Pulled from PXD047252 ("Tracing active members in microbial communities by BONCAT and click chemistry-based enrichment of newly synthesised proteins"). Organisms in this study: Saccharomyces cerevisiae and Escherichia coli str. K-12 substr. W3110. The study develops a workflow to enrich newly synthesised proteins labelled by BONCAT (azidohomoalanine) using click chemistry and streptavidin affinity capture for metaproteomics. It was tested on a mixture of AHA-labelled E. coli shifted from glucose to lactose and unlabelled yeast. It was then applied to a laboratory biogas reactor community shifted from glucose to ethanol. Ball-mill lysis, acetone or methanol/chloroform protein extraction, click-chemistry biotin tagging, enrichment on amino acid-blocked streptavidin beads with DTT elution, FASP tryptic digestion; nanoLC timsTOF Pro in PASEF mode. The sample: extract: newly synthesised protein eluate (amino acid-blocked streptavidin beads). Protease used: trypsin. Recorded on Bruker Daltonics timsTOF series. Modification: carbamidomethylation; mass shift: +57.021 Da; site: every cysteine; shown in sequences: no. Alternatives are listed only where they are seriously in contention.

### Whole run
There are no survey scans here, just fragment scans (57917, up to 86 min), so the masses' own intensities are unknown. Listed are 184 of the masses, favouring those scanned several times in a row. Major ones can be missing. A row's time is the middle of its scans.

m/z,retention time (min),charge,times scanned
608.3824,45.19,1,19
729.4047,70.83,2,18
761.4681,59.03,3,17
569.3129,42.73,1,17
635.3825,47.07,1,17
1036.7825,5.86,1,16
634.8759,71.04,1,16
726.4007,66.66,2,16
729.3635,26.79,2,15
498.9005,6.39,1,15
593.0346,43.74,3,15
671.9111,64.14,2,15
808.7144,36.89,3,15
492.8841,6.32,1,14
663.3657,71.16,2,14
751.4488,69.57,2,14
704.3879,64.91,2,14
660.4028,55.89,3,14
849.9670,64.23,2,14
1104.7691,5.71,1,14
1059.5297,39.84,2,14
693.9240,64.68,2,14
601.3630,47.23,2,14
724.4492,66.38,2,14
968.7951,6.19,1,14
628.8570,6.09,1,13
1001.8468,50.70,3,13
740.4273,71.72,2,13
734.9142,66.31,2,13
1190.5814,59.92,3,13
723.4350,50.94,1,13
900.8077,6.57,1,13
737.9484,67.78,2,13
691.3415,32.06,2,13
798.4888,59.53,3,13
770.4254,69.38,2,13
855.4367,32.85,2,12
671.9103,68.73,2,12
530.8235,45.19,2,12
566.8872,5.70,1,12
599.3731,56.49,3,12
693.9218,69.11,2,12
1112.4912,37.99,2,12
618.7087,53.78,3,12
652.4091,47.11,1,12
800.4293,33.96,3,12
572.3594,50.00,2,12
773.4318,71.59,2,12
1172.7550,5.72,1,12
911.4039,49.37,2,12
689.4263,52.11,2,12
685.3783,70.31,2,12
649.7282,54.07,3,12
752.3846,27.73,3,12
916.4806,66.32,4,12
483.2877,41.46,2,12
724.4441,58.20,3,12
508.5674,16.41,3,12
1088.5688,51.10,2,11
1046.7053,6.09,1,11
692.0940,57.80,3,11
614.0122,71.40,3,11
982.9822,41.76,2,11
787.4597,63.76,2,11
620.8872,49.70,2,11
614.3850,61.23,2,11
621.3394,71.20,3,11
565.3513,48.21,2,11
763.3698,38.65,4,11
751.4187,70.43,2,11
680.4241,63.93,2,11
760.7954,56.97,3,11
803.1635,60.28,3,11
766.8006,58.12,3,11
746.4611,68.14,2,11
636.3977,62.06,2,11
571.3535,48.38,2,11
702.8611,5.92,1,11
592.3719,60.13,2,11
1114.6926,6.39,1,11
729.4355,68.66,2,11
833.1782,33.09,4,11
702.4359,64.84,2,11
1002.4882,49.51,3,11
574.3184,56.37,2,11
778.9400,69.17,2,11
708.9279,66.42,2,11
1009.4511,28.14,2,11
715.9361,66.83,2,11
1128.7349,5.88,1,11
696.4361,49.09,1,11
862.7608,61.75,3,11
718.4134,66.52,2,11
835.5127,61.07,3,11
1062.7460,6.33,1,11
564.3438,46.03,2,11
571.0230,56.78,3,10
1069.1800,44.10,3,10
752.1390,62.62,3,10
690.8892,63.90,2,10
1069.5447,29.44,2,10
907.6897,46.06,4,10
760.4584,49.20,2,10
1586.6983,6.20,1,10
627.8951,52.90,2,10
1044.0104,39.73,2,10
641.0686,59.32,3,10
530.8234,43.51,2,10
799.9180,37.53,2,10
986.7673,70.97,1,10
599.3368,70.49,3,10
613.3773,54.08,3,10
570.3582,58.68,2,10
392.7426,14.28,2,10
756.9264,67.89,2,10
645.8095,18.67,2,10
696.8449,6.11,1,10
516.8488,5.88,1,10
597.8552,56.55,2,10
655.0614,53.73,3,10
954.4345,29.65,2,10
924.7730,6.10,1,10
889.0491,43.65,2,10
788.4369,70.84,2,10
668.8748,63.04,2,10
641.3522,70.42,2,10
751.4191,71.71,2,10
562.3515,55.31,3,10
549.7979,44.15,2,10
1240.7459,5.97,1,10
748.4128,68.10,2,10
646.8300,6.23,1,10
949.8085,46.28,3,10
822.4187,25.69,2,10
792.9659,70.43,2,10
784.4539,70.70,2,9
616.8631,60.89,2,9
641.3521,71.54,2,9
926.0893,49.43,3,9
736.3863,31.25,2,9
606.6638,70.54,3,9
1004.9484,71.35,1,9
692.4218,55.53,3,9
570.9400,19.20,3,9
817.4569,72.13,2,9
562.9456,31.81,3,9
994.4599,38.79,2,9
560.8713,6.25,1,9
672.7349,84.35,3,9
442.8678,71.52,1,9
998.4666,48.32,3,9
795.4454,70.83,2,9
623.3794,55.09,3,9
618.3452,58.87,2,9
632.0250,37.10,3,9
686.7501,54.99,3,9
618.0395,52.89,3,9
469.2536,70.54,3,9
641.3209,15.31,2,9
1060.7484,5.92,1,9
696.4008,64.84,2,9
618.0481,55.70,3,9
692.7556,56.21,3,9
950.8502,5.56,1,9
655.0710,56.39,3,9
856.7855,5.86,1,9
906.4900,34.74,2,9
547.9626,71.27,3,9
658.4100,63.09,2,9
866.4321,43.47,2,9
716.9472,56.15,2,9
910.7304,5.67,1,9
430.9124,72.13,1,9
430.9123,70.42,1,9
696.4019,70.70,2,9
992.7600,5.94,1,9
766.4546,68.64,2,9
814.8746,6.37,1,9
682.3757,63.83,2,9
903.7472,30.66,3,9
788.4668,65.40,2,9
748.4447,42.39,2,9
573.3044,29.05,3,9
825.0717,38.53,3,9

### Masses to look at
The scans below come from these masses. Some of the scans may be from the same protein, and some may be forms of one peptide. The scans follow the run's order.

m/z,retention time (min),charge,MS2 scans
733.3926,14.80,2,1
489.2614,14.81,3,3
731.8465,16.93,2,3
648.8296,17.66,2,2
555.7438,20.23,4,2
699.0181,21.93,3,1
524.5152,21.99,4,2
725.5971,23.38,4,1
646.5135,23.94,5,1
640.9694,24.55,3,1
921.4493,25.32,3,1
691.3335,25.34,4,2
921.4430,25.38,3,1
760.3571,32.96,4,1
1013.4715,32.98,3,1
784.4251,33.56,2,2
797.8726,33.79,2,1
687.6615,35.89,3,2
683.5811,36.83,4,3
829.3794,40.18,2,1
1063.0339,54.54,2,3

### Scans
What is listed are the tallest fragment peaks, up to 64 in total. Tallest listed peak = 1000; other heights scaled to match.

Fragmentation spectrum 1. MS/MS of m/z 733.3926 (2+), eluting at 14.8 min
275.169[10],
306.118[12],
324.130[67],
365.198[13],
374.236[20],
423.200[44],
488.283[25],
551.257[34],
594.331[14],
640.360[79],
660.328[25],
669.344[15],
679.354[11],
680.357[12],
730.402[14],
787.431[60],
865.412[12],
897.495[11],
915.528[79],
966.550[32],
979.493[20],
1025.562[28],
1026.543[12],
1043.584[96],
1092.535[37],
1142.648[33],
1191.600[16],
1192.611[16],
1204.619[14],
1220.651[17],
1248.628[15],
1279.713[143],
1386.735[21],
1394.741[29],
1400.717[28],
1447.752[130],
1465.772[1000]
Peak identities: 275.17 [y3], 306.12 [b3-H2O], 324.13 [b3], 374.24 [y4], 423.20 [b4], 488.28 [y5], 551.26 [b5], 640.36 [y12++], 660.33 [b13++], 679.35 [b6], 730.40 [y7], 787.43 [y8], 865.41 [b8], 915.53 [y9], 1025.56 [y10-H2O], 1026.54 [y10-NH3], 1043.58 [y10], 1092.54 [b10], 1142.65 [y11], 1191.60 [b11], 1192.61 [b11 M+1], 1248.63 [b12], 1279.71 [y12], 1394.74 [y13], 1465.77 [p]
Interpretation: ADHVQKGEINVGAK, probability 99%
From: Phosphoribosylformylglycinamidine synthase (purL, P15254)

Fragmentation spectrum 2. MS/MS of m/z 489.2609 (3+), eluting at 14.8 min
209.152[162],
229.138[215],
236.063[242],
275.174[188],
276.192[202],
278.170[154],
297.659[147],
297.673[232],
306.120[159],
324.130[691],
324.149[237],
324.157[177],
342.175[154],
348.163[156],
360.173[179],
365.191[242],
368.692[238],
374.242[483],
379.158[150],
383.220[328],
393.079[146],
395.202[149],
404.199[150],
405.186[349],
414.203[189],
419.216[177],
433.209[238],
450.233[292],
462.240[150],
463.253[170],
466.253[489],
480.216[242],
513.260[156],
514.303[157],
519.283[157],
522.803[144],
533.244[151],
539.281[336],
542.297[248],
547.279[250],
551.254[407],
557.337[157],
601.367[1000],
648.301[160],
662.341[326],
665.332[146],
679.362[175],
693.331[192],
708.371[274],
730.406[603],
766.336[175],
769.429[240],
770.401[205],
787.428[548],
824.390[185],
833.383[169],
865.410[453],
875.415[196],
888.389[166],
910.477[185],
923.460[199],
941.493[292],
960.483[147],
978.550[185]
The same neutral mass as scan 1, in a different charge state and at about the same time. The peaks in common include that scan's b3, b5, b6, b8, y3, y4, y7 and y8.
Peak identities: 275.17 [y3], 306.12 [b3-H2O], 324.13 [b3], 342.18 [internal NVGA], 360.17 [b7-NH3++], 365.19 [internal HVQ], 368.69 [b7++], 374.24 [y4], 405.19 [b4-H2O], 433.21 [b8++], 480.22 [internal DHVQ], 533.24 [b5-H2O], 551.25 [b5], 601.37 [y6], 679.36 [b6], 730.41 [y7], 769.43 [y8-H2O], 770.40 [y8-NH3], 787.43 [y8], 865.41 [b8], 960.48 [b9-H2O]
Interpretation: ADHVQKGEINVGAK, probability 99%
From: Phosphoribosylformylglycinamidine synthase (purL, P15254)

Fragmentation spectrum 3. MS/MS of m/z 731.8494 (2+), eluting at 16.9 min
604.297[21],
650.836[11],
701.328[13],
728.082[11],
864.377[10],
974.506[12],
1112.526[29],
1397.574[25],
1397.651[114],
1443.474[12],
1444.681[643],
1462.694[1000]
Peak identities: 604.30 [y6], 864.38 [y8], 1462.69 [p]
Interpretation: KDNAAVMEGSEVGR, probability 60%
From: Phosphoribosylformylglycinamidine synthase (purL, P15254), if the peptide is right

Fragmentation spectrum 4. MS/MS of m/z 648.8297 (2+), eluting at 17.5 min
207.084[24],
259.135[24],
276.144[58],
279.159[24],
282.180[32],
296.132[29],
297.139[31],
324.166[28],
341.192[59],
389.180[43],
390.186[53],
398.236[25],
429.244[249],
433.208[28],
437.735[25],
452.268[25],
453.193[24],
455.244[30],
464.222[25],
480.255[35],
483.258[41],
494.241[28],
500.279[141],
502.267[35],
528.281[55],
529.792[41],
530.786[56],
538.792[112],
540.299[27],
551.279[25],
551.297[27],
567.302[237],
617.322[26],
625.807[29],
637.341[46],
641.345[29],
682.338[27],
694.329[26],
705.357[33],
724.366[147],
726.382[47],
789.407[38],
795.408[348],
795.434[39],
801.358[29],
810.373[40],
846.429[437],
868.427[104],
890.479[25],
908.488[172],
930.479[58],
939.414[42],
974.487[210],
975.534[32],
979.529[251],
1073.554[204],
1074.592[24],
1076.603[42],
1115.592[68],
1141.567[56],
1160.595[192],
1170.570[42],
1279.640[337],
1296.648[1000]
Peak identities: 282.18 [internal PAL], 296.13 [internal ASH], 389.18 [b4], 429.24 [y4], 483.26 [y5-NH3], 500.28 [y5], 502.27 [b5], 529.79 [y11-H2O++], 538.79 [y11++], 567.30 [y12++], 637.34 [y6], 724.37 [y7], 795.41 [y8], 868.43 [b9], 890.48 [y9-H2O], 908.49 [y9], 979.53 [y10], 1115.59 [y12-H2O]
Interpretation: YGPALASHAPQGK, probability 90%
From: Phosphoribosylformylglycinamidine synthase (purL, P15254)

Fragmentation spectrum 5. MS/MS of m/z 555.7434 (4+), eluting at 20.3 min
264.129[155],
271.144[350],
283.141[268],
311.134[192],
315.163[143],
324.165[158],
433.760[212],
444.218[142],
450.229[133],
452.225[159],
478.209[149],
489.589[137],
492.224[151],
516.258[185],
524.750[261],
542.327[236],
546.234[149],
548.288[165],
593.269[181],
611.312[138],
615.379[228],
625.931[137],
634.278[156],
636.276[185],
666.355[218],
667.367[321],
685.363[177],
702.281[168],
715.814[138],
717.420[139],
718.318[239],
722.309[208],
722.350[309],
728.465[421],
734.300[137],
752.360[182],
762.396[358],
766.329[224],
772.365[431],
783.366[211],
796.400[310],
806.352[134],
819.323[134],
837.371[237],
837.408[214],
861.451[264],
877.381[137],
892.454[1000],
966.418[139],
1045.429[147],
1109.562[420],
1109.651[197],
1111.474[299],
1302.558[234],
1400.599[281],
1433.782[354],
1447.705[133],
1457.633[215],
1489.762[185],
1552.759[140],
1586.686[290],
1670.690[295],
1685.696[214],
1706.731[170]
Peak identities: 283.14 [a2], 311.13 [b2], 324.17 [y3], 478.21 [y16++++], 718.32 [y6], 1457.63 [y12], 1586.69 [y13], 1706.73 [y14-NH3]
Interpretation: YFADHETGRYDFHQEPAH, probability 45%
From: Phosphoribosylformylglycinamidine synthase (purL, P15254), if the peptide is right

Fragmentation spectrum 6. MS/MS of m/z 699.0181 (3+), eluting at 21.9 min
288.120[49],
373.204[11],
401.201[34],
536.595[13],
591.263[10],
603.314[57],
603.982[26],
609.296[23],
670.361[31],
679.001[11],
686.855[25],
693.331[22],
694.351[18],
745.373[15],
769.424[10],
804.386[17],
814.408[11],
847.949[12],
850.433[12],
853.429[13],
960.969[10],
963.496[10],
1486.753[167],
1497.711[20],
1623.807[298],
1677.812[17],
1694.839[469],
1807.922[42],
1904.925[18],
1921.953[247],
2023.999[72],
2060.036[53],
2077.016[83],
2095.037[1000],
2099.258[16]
Peak identities: 288.12 [b3], 373.20 [a4], 401.20 [b4], 591.26 [b11++], 603.31 [y15+++], 609.30 [b6], 670.36 [y5-NH3], 686.86 [y11++], 769.42 [y6-NH3], 960.97 [b17++], 1486.75 [y12], 1623.81 [y13], 1677.81 [y14-NH3], 1694.84 [y14], 1807.92 [y15], 1904.93 [y16-H2O], 2024.00 [y17], 2095.04 [p]
Interpretation: ATDIAHNCGLQQVNRLER, probability 90%
From: Phosphoribosylformylglycinamidine synthase (purL, P15254)

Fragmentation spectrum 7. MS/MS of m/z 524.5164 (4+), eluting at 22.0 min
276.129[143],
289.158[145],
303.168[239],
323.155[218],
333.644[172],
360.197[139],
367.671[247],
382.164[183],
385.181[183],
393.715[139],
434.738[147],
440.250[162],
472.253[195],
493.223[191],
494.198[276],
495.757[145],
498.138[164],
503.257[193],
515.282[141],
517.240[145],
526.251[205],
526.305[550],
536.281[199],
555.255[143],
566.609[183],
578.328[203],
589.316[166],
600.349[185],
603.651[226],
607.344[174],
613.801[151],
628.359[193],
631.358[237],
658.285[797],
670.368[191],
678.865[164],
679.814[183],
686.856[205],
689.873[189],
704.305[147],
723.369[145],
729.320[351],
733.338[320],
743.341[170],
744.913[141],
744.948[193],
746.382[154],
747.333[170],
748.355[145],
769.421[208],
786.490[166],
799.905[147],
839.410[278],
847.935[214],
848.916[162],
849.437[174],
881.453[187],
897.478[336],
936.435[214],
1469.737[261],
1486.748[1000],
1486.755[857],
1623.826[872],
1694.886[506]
Same neutral mass as scan 6, at another charge and at about the same time. The peaks in common include that scan's y11++, y12 and y13.
Peak identities: 578.33 [y9++], 670.37 [y5-NH3], 686.86 [y11++], 769.42 [y6-NH3], 839.41 [y14-NH3++], 847.94 [y14++], 897.48 [y7-NH3], 1469.74 [y12-NH3], 1486.76 [y12], 1623.83 [y13]
Interpretation: ATDIAHNCGLQQVNRLER, probability 90%
From: Phosphoribosylformylglycinamidine synthase (purL, P15254)

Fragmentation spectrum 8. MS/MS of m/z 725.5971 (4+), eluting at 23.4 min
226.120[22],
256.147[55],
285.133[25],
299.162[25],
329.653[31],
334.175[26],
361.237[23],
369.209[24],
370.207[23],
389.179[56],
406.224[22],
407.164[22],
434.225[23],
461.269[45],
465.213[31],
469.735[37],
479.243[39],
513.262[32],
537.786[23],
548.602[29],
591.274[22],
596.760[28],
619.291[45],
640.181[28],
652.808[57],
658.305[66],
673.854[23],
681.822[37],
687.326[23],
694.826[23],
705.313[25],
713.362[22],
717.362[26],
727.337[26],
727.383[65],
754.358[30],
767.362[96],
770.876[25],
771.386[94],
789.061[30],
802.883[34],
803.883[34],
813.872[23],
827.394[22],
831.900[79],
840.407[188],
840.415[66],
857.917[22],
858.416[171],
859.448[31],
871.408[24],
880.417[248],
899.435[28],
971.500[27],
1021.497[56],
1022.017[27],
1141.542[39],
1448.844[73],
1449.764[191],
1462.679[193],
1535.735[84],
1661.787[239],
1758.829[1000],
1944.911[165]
Peak identities: 226.12 [internal PGA], 285.13 [b5-H2O++], 329.65 [b6++], 369.21 [internal AISP], 479.24 [y9-NH3++], 652.81 [y13++], 658.31 [b6], 705.31 [y7], 754.36 [b7-NH3], 767.36 [y16++], 771.39 [b7], 802.88 [y17++], 840.42 [b8-H2O], 858.42 [b8], 871.41 [y19-NH3++], 1021.50 [y21++], 1141.54 [b10], 1462.68 [y15], 1661.79 [y18], 1758.83 [y19], 1944.91 [y20]
Interpretation: HNHPTAISPWPGAATGSGGEIRDEGATGR, probability 90%
From: Phosphoribosylformylglycinamidine synthase (purL, P15254)

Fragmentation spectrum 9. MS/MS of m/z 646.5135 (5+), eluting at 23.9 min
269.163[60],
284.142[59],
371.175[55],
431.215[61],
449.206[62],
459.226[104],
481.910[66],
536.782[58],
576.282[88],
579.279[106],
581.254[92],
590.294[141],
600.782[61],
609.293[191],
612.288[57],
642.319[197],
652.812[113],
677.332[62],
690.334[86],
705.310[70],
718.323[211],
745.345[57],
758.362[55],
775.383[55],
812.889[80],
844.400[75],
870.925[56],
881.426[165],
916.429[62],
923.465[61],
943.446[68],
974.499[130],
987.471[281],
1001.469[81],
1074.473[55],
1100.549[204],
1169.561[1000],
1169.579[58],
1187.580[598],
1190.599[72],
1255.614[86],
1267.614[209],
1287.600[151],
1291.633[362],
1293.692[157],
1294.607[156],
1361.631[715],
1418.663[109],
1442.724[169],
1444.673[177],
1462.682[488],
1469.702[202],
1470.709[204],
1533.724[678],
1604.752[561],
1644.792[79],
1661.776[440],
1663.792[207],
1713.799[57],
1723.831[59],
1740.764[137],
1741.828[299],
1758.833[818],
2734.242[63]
Against scan 8, the neutral mass is about 329.17 Da heavier. Shared peaks include that scan's y7, y13++, y15, y18 and y19. Shifted by that mass: scan 8's b6 to 987.47 (b9 here), b7 to 1100.55 (b10 here), b8 to 1187.58 (b11 here), b10 to 1470.71 (b13 here).
Peak identities: 431.22 [y8++], 449.21 [b4-H2O], 590.29 [y6], 600.78 [y12-NH3++], 609.29 [y12++], 642.32 [b19+++], 652.81 [y13++], 690.33 [b21+++], 705.31 [y7], 718.32 [b6], 758.36 [y16-H2O++], 775.38 [b14-H2O++], 812.89 [b15++], 844.40 [y8-NH3], 870.93 [y19-H2O++], 916.43 [b8], 974.50 [y9], 987.47 [b9], 1100.55 [b10], 1169.56 [b11-H2O], 1187.58 [b11], 1267.61 [b12-NH3], 1287.60 [y13-NH3], 1361.63 [y14], 1442.72 [a13], 1444.67 [y15-H2O], 1462.68 [y15], 1470.71 [b13], 1533.72 [y16], 1604.75 [y17], 1661.78 [y18], 1741.83 [y19-NH3], 1758.83 [y19]
Interpretation: VETHNHPTAISPWPGAATGSGGEIRDEGATGR, probability 99%
From: Phosphoribosylformylglycinamidine synthase (purL, P15254)

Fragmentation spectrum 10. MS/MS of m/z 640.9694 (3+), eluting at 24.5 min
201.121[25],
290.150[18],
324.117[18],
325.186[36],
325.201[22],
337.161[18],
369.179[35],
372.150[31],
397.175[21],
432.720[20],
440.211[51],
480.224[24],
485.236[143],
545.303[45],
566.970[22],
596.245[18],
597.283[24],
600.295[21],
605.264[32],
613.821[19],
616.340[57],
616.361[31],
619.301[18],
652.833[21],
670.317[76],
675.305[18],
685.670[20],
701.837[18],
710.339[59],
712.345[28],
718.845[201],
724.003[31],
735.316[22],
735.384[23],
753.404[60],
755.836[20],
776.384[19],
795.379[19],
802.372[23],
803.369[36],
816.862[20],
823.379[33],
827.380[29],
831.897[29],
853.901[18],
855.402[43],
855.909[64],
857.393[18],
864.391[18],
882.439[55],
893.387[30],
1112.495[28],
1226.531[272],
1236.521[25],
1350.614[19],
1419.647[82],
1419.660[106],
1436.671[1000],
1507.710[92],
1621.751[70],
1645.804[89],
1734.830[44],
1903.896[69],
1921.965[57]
Peak identities: 325.19 [internal PLN], 337.16 [internal HAQ], 397.18 [b4-NH3], 432.72 [y7-H2O++], 440.21 [internal PLND], 485.24 [b5], 545.30 [y4], 605.26 [y10-NH3++], 616.34 [y5], 670.32 [y11++], 718.85 [y12++], 735.38 [y6-H2O], 753.40 [y6], 802.37 [y14-H2O++], 882.44 [y7], 1112.50 [y9], 1226.53 [y10], 1419.65 [y12-NH3], 1436.67 [y12], 1507.71 [y13], 1621.75 [y14], 1734.83 [y15]
Interpretation: ADLNAPLNDDEHAQLER, probability 99%
From: Phosphoribosylformylglycinamidine synthase (purL, P15254)

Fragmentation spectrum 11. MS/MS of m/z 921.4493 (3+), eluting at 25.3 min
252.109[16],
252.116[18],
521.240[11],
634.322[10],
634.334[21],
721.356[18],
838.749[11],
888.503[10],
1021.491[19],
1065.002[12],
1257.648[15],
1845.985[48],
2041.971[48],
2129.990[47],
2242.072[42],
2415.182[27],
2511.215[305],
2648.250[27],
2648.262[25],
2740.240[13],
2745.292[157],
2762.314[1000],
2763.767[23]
Peak identities: 252.11 [b2], 521.24 [b5], 634.33 [b6], 721.36 [b7], 1021.49 [y21++], 1065.00 [y22++], 2041.97 [y21], 2242.07 [y23], 2511.22 [y26], 2648.26 [y27], 2762.31 [p]
Interpretation: NHPTAISPWPGAATGSGGEIRDEGATGR, probability 60%
From: Phosphoribosylformylglycinamidine synthase (purL, P15254), if the peptide is right

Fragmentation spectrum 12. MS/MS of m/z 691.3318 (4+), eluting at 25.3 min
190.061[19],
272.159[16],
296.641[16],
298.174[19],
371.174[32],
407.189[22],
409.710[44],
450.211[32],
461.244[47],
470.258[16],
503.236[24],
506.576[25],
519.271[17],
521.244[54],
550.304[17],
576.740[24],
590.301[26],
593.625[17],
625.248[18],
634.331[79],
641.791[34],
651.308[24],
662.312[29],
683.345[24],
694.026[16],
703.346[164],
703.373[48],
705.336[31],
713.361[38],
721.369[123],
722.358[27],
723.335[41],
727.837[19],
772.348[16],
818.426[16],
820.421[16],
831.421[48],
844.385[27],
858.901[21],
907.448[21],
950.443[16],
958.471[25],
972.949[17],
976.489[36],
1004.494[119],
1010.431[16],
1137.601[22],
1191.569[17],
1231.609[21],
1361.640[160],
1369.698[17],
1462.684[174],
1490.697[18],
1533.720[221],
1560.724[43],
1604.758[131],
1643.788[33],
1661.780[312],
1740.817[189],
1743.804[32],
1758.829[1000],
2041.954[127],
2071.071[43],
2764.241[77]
Relative to scan 8, the neutral mass is about 137.06 Da lighter. The peaks in common include scan 8's y15, y18 and y19. Moved by the same mass: that scan's b6 to 521.24 (b5 here), b7 to 634.33 (b6 here), b8 to 721.37 (b7 here), b10 to 1004.49 (b9 here).
Peak identities: 272.16 [internal AIS], 298.17 [internal ISP], 409.71 [b8++], 450.21 [b4], 461.24 [y5], 470.26 [internal PTAIS], 503.24 [b5-H2O], 521.24 [b5], 634.33 [b6], 703.35 [b7-H2O], 721.37 [b7], 723.34 [y15-NH3++], 844.39 [y8-NH3], 972.95 [y20++], 1004.49 [b9], 1361.64 [y14], 1462.68 [y15], 1533.72 [y16], 1604.76 [y17], 1643.79 [y18-H2O], 1661.78 [y18], 1740.82 [y19-H2O], 1758.83 [y19], 2041.95 [y21]
Interpretation: NHPTAISPWPGAATGSGGEIRDEGATGR, probability 90%
From: Phosphoribosylformylglycinamidine synthase (purL, P15254)

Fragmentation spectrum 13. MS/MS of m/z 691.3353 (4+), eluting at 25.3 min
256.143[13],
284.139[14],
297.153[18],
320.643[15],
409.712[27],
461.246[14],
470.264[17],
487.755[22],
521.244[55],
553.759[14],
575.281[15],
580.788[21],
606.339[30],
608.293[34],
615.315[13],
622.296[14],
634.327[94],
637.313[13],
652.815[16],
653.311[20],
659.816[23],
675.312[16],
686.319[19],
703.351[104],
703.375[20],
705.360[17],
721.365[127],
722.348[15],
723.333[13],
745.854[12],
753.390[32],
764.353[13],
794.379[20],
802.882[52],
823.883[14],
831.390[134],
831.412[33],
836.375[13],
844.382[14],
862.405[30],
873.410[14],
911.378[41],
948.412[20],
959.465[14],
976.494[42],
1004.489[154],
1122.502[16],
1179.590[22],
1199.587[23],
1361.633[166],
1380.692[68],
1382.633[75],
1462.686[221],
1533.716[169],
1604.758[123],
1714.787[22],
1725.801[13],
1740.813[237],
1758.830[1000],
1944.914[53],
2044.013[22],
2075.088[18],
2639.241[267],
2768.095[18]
Same precursor as scan 12 and at about the same time. Recurring here: that scan's b8++, b9, y5, y14, y15, y16, y17 and y19.
Peak identities: 256.14 [internal PW-CO], 284.14 [internal PW], 297.15 [internal PGAA], 409.71 [b8++], 461.25 [y5], 487.76 [y9++], 521.24 [b5], 580.79 [y11++], 606.34 [a6], 615.32 [b12++], 634.33 [b6], 652.82 [y13++], 653.31 [y13++ M+1], 703.35 [b7-H2O], 721.37 [b7], 723.33 [y15-NH3++], 794.38 [y17-NH3++], 802.88 [y17++], 831.39 [y18++], 844.38 [y8-NH3], 976.49 [a9], 1004.49 [b9], 1199.59 [y12-H2O], 1361.63 [y14], 1462.69 [y15], 1533.72 [y16], 1604.76 [y17], 1740.81 [y19-H2O], 1758.83 [y19], 1944.91 [y20]
Interpretation: NHPTAISPWPGAATGSGGEIRDEGATGR, probability 99%
From: Phosphoribosylformylglycinamidine synthase (purL, P15254)

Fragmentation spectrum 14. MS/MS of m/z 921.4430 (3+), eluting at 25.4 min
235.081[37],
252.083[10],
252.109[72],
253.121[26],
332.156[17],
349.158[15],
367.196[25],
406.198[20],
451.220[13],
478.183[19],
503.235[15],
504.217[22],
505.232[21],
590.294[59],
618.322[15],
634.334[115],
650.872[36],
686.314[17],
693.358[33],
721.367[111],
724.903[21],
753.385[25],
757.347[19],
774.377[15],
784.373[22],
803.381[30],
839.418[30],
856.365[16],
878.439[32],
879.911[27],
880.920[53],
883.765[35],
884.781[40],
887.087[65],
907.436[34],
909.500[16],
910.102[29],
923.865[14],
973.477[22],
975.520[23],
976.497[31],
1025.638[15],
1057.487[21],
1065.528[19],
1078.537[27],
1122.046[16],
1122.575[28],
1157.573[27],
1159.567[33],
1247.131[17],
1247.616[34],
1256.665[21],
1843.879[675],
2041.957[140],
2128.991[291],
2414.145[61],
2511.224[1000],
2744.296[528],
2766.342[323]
The same neutral mass as scan 12, at another charge and at about the same time. Recurring here: scan 12's b6, b7 and y21.
Peak identities: 235.08 [b2-NH3], 252.11 [b2], 349.16 [b3], 503.24 [b5-H2O], 504.22 [b5-NH3], 590.29 [y6], 634.33 [b6], 721.37 [b7], 879.91 [y19++], 1247.13 [y26-H2O++], 1247.62 [y26-NH3++], 2041.96 [y21], 2128.99 [y22], 2414.15 [y25], 2511.22 [y26]
Interpretation: NHPTAISPWPGAATGSGGEIRDEGATGR, probability 60%
From: Phosphoribosylformylglycinamidine synthase (purL, P15254), if the peptide is right

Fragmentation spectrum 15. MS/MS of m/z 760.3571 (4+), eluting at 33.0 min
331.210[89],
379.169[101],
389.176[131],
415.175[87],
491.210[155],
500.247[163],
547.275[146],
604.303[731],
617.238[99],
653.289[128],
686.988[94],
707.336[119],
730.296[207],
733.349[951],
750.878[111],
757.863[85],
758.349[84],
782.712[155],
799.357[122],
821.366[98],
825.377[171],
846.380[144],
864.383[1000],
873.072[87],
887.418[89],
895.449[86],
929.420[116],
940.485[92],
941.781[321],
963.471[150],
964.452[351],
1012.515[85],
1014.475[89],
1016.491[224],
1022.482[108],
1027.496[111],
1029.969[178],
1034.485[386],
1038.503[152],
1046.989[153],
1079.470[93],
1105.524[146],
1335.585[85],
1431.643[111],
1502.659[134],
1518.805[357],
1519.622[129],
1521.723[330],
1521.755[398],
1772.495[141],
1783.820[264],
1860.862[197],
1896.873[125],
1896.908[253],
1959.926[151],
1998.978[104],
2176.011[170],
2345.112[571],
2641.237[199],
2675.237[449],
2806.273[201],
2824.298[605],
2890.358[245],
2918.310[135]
Peak identities: 331.21 [y3], 547.28 [y5], 604.30 [y6], 707.34 [b13++], 733.35 [y7], 846.38 [y8-H2O], 864.38 [y8], 941.78 [y26+++], 963.47 [y9], 1016.49 [y10-H2O], 1029.97 [b19-NH3++], 1034.49 [y10], 1038.50 [b19++], 1105.52 [y11], 1783.82 [y17], 1896.91 [y18], 2345.11 [y22], 2806.27 [y26-NH3]
Interpretation: NTFETTPDHVLSAYKDNAAVMEGSEVGR, probability 90%
From: Phosphoribosylformylglycinamidine synthase (purL, P15254)

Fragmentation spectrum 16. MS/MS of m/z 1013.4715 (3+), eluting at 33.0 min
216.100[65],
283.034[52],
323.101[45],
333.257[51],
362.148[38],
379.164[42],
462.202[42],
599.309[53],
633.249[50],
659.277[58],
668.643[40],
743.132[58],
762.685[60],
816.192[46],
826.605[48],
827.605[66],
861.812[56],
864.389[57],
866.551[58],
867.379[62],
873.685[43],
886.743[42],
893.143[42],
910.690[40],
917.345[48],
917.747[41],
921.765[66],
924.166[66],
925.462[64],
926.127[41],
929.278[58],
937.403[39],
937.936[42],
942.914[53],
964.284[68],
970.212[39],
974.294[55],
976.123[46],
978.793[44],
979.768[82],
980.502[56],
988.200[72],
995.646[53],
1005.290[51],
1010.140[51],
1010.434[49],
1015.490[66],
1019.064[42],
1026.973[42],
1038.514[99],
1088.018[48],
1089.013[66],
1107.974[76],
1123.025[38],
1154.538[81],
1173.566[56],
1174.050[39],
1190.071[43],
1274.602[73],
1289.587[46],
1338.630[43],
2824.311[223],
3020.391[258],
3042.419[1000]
Peak identities: 216.10 [b2], 864.39 [y8], 1088.02 [b20++], 1338.63 [y25++]
Interpretation: NTFETTPDHVLSAYKDNAAVMEGSEVGR, probability 60%
From: Phosphoribosylformylglycinamidine synthase (purL, P15254), if the peptide is right

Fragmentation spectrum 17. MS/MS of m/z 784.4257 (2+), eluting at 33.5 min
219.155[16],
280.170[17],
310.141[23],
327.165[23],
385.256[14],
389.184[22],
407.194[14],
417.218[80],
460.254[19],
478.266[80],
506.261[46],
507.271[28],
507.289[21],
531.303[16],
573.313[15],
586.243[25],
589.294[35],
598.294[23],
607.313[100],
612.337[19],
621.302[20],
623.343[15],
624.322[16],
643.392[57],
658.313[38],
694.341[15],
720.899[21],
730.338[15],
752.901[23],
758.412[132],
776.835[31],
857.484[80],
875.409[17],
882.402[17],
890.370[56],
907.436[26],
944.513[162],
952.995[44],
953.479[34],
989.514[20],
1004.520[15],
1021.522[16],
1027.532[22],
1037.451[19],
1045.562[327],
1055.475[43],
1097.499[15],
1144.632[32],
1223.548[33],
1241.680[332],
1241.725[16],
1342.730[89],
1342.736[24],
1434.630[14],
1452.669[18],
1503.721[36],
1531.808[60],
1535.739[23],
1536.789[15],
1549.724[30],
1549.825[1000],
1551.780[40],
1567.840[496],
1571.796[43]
Peak identities: 310.14 [b3-NH3], 327.17 [b3], 407.19 [b4-NH3], 417.22 [y4], 506.26 [b5-NH3], 607.31 [b6-NH3], 612.34 [y12-H2O++], 643.39 [y6], 694.34 [b7-NH3], 758.41 [y7], 857.48 [y8], 944.51 [y9], 1021.52 [b10-NH3], 1045.56 [y10], 1144.63 [y11], 1241.68 [y12], 1342.73 [y13], 1567.84 [p]
Interpretation: QPTPVTSVDLLGQGR, probability 99%
From: Phosphoribosylformylglycinamidine synthase (purL, P15254)

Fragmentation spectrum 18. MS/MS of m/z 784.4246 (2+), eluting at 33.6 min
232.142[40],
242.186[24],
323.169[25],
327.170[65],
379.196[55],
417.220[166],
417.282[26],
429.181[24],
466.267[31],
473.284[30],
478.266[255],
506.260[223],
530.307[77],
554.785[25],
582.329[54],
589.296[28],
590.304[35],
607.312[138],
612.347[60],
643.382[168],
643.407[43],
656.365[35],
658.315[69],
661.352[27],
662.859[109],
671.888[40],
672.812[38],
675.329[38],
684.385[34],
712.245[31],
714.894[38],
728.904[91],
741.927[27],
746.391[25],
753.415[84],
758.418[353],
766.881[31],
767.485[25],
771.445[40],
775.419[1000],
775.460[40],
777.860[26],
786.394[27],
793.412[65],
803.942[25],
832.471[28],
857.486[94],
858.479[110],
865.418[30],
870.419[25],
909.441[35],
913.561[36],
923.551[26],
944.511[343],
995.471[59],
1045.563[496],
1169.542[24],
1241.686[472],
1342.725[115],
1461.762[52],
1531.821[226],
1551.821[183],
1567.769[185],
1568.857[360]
Same precursor as scan 17 and at about the same time. Shared peaks include scan 17's y4, y6, y7, y8, y9, y10, y12 and y13.
Peak identities: 232.14 [y2], 327.17 [b3], 417.22 [y4], 506.26 [b5-NH3], 530.31 [y5], 607.31 [b6-NH3], 612.35 [y12-H2O++], 643.38 [y6], 662.86 [y13-H2O++], 758.42 [y7], 775.42 [p-H2O++], 793.41 [b8-NH3], 857.49 [y8], 944.51 [y9], 1045.56 [y10], 1241.69 [y12], 1342.73 [y13]
Interpretation: QPTPVTSVDLLGQGR, probability 99%
From: Phosphoribosylformylglycinamidine synthase (purL, P15254)

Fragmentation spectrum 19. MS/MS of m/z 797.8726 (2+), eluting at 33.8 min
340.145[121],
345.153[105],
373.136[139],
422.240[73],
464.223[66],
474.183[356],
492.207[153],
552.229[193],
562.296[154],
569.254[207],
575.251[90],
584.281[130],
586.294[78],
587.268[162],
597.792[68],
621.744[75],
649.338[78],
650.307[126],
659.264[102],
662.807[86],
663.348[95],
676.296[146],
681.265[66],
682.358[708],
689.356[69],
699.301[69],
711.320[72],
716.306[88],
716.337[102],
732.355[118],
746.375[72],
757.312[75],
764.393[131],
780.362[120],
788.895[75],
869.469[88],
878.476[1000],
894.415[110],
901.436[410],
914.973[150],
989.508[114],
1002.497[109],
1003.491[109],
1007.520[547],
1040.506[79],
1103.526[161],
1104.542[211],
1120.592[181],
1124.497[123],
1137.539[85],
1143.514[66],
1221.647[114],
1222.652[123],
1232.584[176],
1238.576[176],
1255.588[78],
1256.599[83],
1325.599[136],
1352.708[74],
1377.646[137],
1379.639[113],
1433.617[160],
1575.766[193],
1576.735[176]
Peak identities: 340.15 [y3], 345.15 [b3-H2O], 492.21 [b4], 562.30 [internal PDHVL], 575.25 [b5-H2O], 662.81 [b12-H2O++], 676.30 [b6-H2O], 689.36 [y6], 901.44 [y8], 1002.50 [y9], 1103.53 [y10], 1124.50 [b10-H2O], 1232.58 [y11], 1238.58 [b11-NH3], 1255.59 [b11], 1256.60 [b11 M+1], 1325.60 [b12-NH3], 1379.64 [y12]
Interpretation: NTFETTPDHVLSAY, probability 99%
From: Phosphoribosylformylglycinamidine synthase (purL, P15254)

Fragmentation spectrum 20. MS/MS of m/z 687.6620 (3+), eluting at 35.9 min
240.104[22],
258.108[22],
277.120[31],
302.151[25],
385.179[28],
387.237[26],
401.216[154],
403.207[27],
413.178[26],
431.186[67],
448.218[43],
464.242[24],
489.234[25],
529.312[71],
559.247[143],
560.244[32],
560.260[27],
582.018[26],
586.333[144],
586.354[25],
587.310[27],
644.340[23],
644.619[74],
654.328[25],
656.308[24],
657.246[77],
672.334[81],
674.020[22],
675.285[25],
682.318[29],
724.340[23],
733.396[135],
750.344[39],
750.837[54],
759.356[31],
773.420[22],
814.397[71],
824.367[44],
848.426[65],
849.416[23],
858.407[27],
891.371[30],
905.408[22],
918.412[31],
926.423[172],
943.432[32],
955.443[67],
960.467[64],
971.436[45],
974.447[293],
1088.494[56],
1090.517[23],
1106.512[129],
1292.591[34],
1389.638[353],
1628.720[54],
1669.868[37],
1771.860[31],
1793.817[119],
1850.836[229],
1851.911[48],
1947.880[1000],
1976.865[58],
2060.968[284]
Peak identities: 258.11 [internal EQ], 277.12 [internal FE], 302.15 [internal PGF], 401.22 [y3], 448.22 [internal DFGK], 489.23 [y8++], 529.31 [y4], 559.25 [internal PGFEQ], 586.33 [y5], 644.34 [a6], 654.33 [b6-H2O], 656.31 [internal PGFEQP], 672.33 [b6], 733.40 [y6], 750.34 [y12-H2O++], 750.84 [y12-NH3++], 759.36 [y12++], 848.43 [y7], 974.45 [y16++], 1088.49 [y9-H2O], 1106.51 [y9], 1292.59 [y10], 1389.64 [y11], 1628.72 [y13-H2O], 1793.82 [y14], 1850.84 [y15], 1947.88 [y16], 2060.97 [p]
Interpretation: IPGFEQPWEEDFGKPER, probability 99%
From: Phosphoribosylformylglycinamidine synthase (purL, P15254)

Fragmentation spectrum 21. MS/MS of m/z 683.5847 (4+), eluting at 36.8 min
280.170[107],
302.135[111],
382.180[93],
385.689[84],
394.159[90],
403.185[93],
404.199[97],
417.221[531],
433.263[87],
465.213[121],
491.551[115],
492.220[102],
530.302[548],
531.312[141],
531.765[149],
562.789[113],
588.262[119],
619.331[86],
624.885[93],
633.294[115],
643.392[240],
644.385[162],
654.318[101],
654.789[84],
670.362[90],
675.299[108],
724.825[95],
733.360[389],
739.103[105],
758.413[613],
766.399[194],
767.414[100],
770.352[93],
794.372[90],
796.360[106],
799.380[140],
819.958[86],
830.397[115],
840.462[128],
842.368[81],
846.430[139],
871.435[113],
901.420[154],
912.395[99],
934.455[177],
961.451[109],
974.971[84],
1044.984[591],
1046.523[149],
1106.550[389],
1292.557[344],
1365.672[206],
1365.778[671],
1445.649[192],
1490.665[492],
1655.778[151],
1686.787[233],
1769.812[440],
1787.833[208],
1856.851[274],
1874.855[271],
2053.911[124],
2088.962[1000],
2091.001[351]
Compared with scan 17, this peptide measures about 1163.47 Da heavier. Shared peaks include that scan's y4, y6 and y7. Moved by the same mass: scan 17's b3 to 1490.67 (b13 here).
Peak identities: 302.14 [internal SVD], 403.19 [internal HHQ], 417.22 [y4], 530.30 [y5], 643.39 [y6], 758.41 [y7], 794.37 [b14++], 840.46 [y8-NH3], 1044.98 [b19++], 1292.56 [b11], 1490.67 [b13], 1686.79 [b15], 1769.81 [b16-H2O], 1787.83 [b16], 1856.85 [b17-H2O], 1874.86 [b17], 2088.96 [b19]
Interpretation: DDAEQLFAHHQPTPVTSVDLLGQGR, probability 90%
From: Phosphoribosylformylglycinamidine synthase (purL, P15254)

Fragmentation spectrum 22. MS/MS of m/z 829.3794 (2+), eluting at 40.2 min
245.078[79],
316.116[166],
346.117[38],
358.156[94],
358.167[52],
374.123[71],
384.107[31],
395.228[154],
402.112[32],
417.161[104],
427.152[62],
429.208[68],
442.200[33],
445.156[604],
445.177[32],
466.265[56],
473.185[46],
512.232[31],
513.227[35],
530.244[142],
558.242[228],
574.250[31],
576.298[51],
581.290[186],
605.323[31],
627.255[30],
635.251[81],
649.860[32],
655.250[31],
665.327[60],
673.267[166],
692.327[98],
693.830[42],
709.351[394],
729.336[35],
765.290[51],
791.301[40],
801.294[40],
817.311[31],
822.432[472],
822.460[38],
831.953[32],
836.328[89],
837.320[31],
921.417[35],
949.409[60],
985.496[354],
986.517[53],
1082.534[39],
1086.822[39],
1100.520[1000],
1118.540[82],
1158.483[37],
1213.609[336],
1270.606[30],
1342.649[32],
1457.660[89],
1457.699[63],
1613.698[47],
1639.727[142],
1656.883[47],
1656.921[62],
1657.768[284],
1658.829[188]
Peak identities: 245.08 [internal ED], 316.12 [b3], 395.23 [y3], 417.16 [a4], 427.15 [b4-H2O], 445.16 [b4], 466.27 [y4], 473.19 [internal DEID], 530.24 [a5], 558.24 [b5], 581.29 [y5], 655.25 [b6-H2O], 673.27 [b6], 692.33 [y6-NH3], 709.35 [y6], 729.34 [y12++], 822.43 [y7], 836.33 [b7], 921.42 [a8], 949.41 [b8], 985.50 [y8], 1100.52 [y9], 1213.61 [y10], 1342.65 [y11], 1457.70 [y12]
Interpretation: AEDEIDYLQDAFTK, probability 99%
From: Phosphoribosylformylglycinamidine synthase (purL, P15254)

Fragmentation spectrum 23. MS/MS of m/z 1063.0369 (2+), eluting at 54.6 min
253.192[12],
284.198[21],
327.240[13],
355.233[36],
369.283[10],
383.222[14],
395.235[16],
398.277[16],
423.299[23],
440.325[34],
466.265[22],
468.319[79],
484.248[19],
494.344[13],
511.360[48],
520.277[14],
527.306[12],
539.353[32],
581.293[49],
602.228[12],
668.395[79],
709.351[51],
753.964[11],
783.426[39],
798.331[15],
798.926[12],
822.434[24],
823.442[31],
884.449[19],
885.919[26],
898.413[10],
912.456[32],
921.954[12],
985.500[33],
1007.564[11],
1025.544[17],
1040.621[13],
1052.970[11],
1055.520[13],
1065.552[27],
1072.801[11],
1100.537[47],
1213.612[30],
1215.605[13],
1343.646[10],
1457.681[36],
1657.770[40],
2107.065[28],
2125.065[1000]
Against scan 22, this peptide measures about 467.31 Da heavier. The peaks in common include that scan's y4, y5, y6, y7, y8, y9, y10 and y12. Shifted by that mass: that scan's b3 to 783.43 (b8 here), b4 to 912.46 (b9 here), b5 to 1025.54 (b10 here).
Peak identities: 284.20 [b3], 327.24 [a4], 355.23 [b4], 395.24 [y3], 440.33 [a5], 466.27 [y4], 468.32 [b5], 511.36 [a6], 539.35 [b6], 581.29 [y5], 668.40 [b7], 709.35 [y6], 783.43 [b8], 822.43 [y7], 885.92 [y15++], 912.46 [b9], 985.50 [y8], 1025.54 [b10], 1100.54 [y9], 1213.61 [y10], 1457.68 [y12], 1657.77 [y14], 2125.07 [p]
Interpretation: LGLALAEDEIDYLQDAFTK, probability 99%
From: Phosphoribosylformylglycinamidine synthase (purL, P15254)

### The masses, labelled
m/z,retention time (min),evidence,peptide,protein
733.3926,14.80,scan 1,ADHVQKGEINVGAK,purL
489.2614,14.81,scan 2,ADHVQKGEINVGAK,purL
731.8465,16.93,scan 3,KDNAAVMEGSEVGR (uncertain),"purL, if the peptide is right"
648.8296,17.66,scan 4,YGPALASHAPQGK,purL
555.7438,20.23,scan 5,YFADHETGRYDFHQEPAH (only a guess),"purL, if the peptide is right"
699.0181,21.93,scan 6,ATDIAHNCGLQQVNRLER,purL
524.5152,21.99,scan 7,ATDIAHNCGLQQVNRLER,purL
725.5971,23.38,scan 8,HNHPTAISPWPGAATGSGGEIRDEGATGR,purL
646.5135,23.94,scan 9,VETHNHPTAISPWPGAATGSGGEIRDEGATGR,purL
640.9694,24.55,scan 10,ADLNAPLNDDEHAQLER,purL
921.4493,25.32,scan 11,NHPTAISPWPGAATGSGGEIRDEGATGR (uncertain),"purL, if the peptide is right"
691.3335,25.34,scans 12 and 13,NHPTAISPWPGAATGSGGEIRDEGATGR,purL
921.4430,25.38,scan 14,NHPTAISPWPGAATGSGGEIRDEGATGR (uncertain),"purL, if the peptide is right"
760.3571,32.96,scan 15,NTFETTPDHVLSAYKDNAAVMEGSEVGR,purL
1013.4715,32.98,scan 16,NTFETTPDHVLSAYKDNAAVMEGSEVGR (uncertain),"purL, if the peptide is right"
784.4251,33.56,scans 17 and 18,QPTPVTSVDLLGQGR,purL
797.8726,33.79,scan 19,NTFETTPDHVLSAY,purL
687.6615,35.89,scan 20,IPGFEQPWEEDFGKPER,purL
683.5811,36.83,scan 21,DDAEQLFAHHQPTPVTSVDLLGQGR,purL
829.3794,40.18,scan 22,AEDEIDYLQDAFTK,purL
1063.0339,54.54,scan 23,LGLALAEDEIDYLQDAFTK,purL

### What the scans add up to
- Scans 1, 2, 4, 6, 7, 8, 9, 10, 12, 13, 15, 17, 18, 19, 20, 21, 22 and 23: 14 peptides of Phosphoribosylformylglycinamidine synthase (purL, P15254). These scans cover residues 41-57, 61-73, 91-108, 144-168, 178-196, 243-270, 293-324, 342-358 and 422-435 of its 1295 residues. Scans 3, 5, 11, 14 and 16 may belong here too.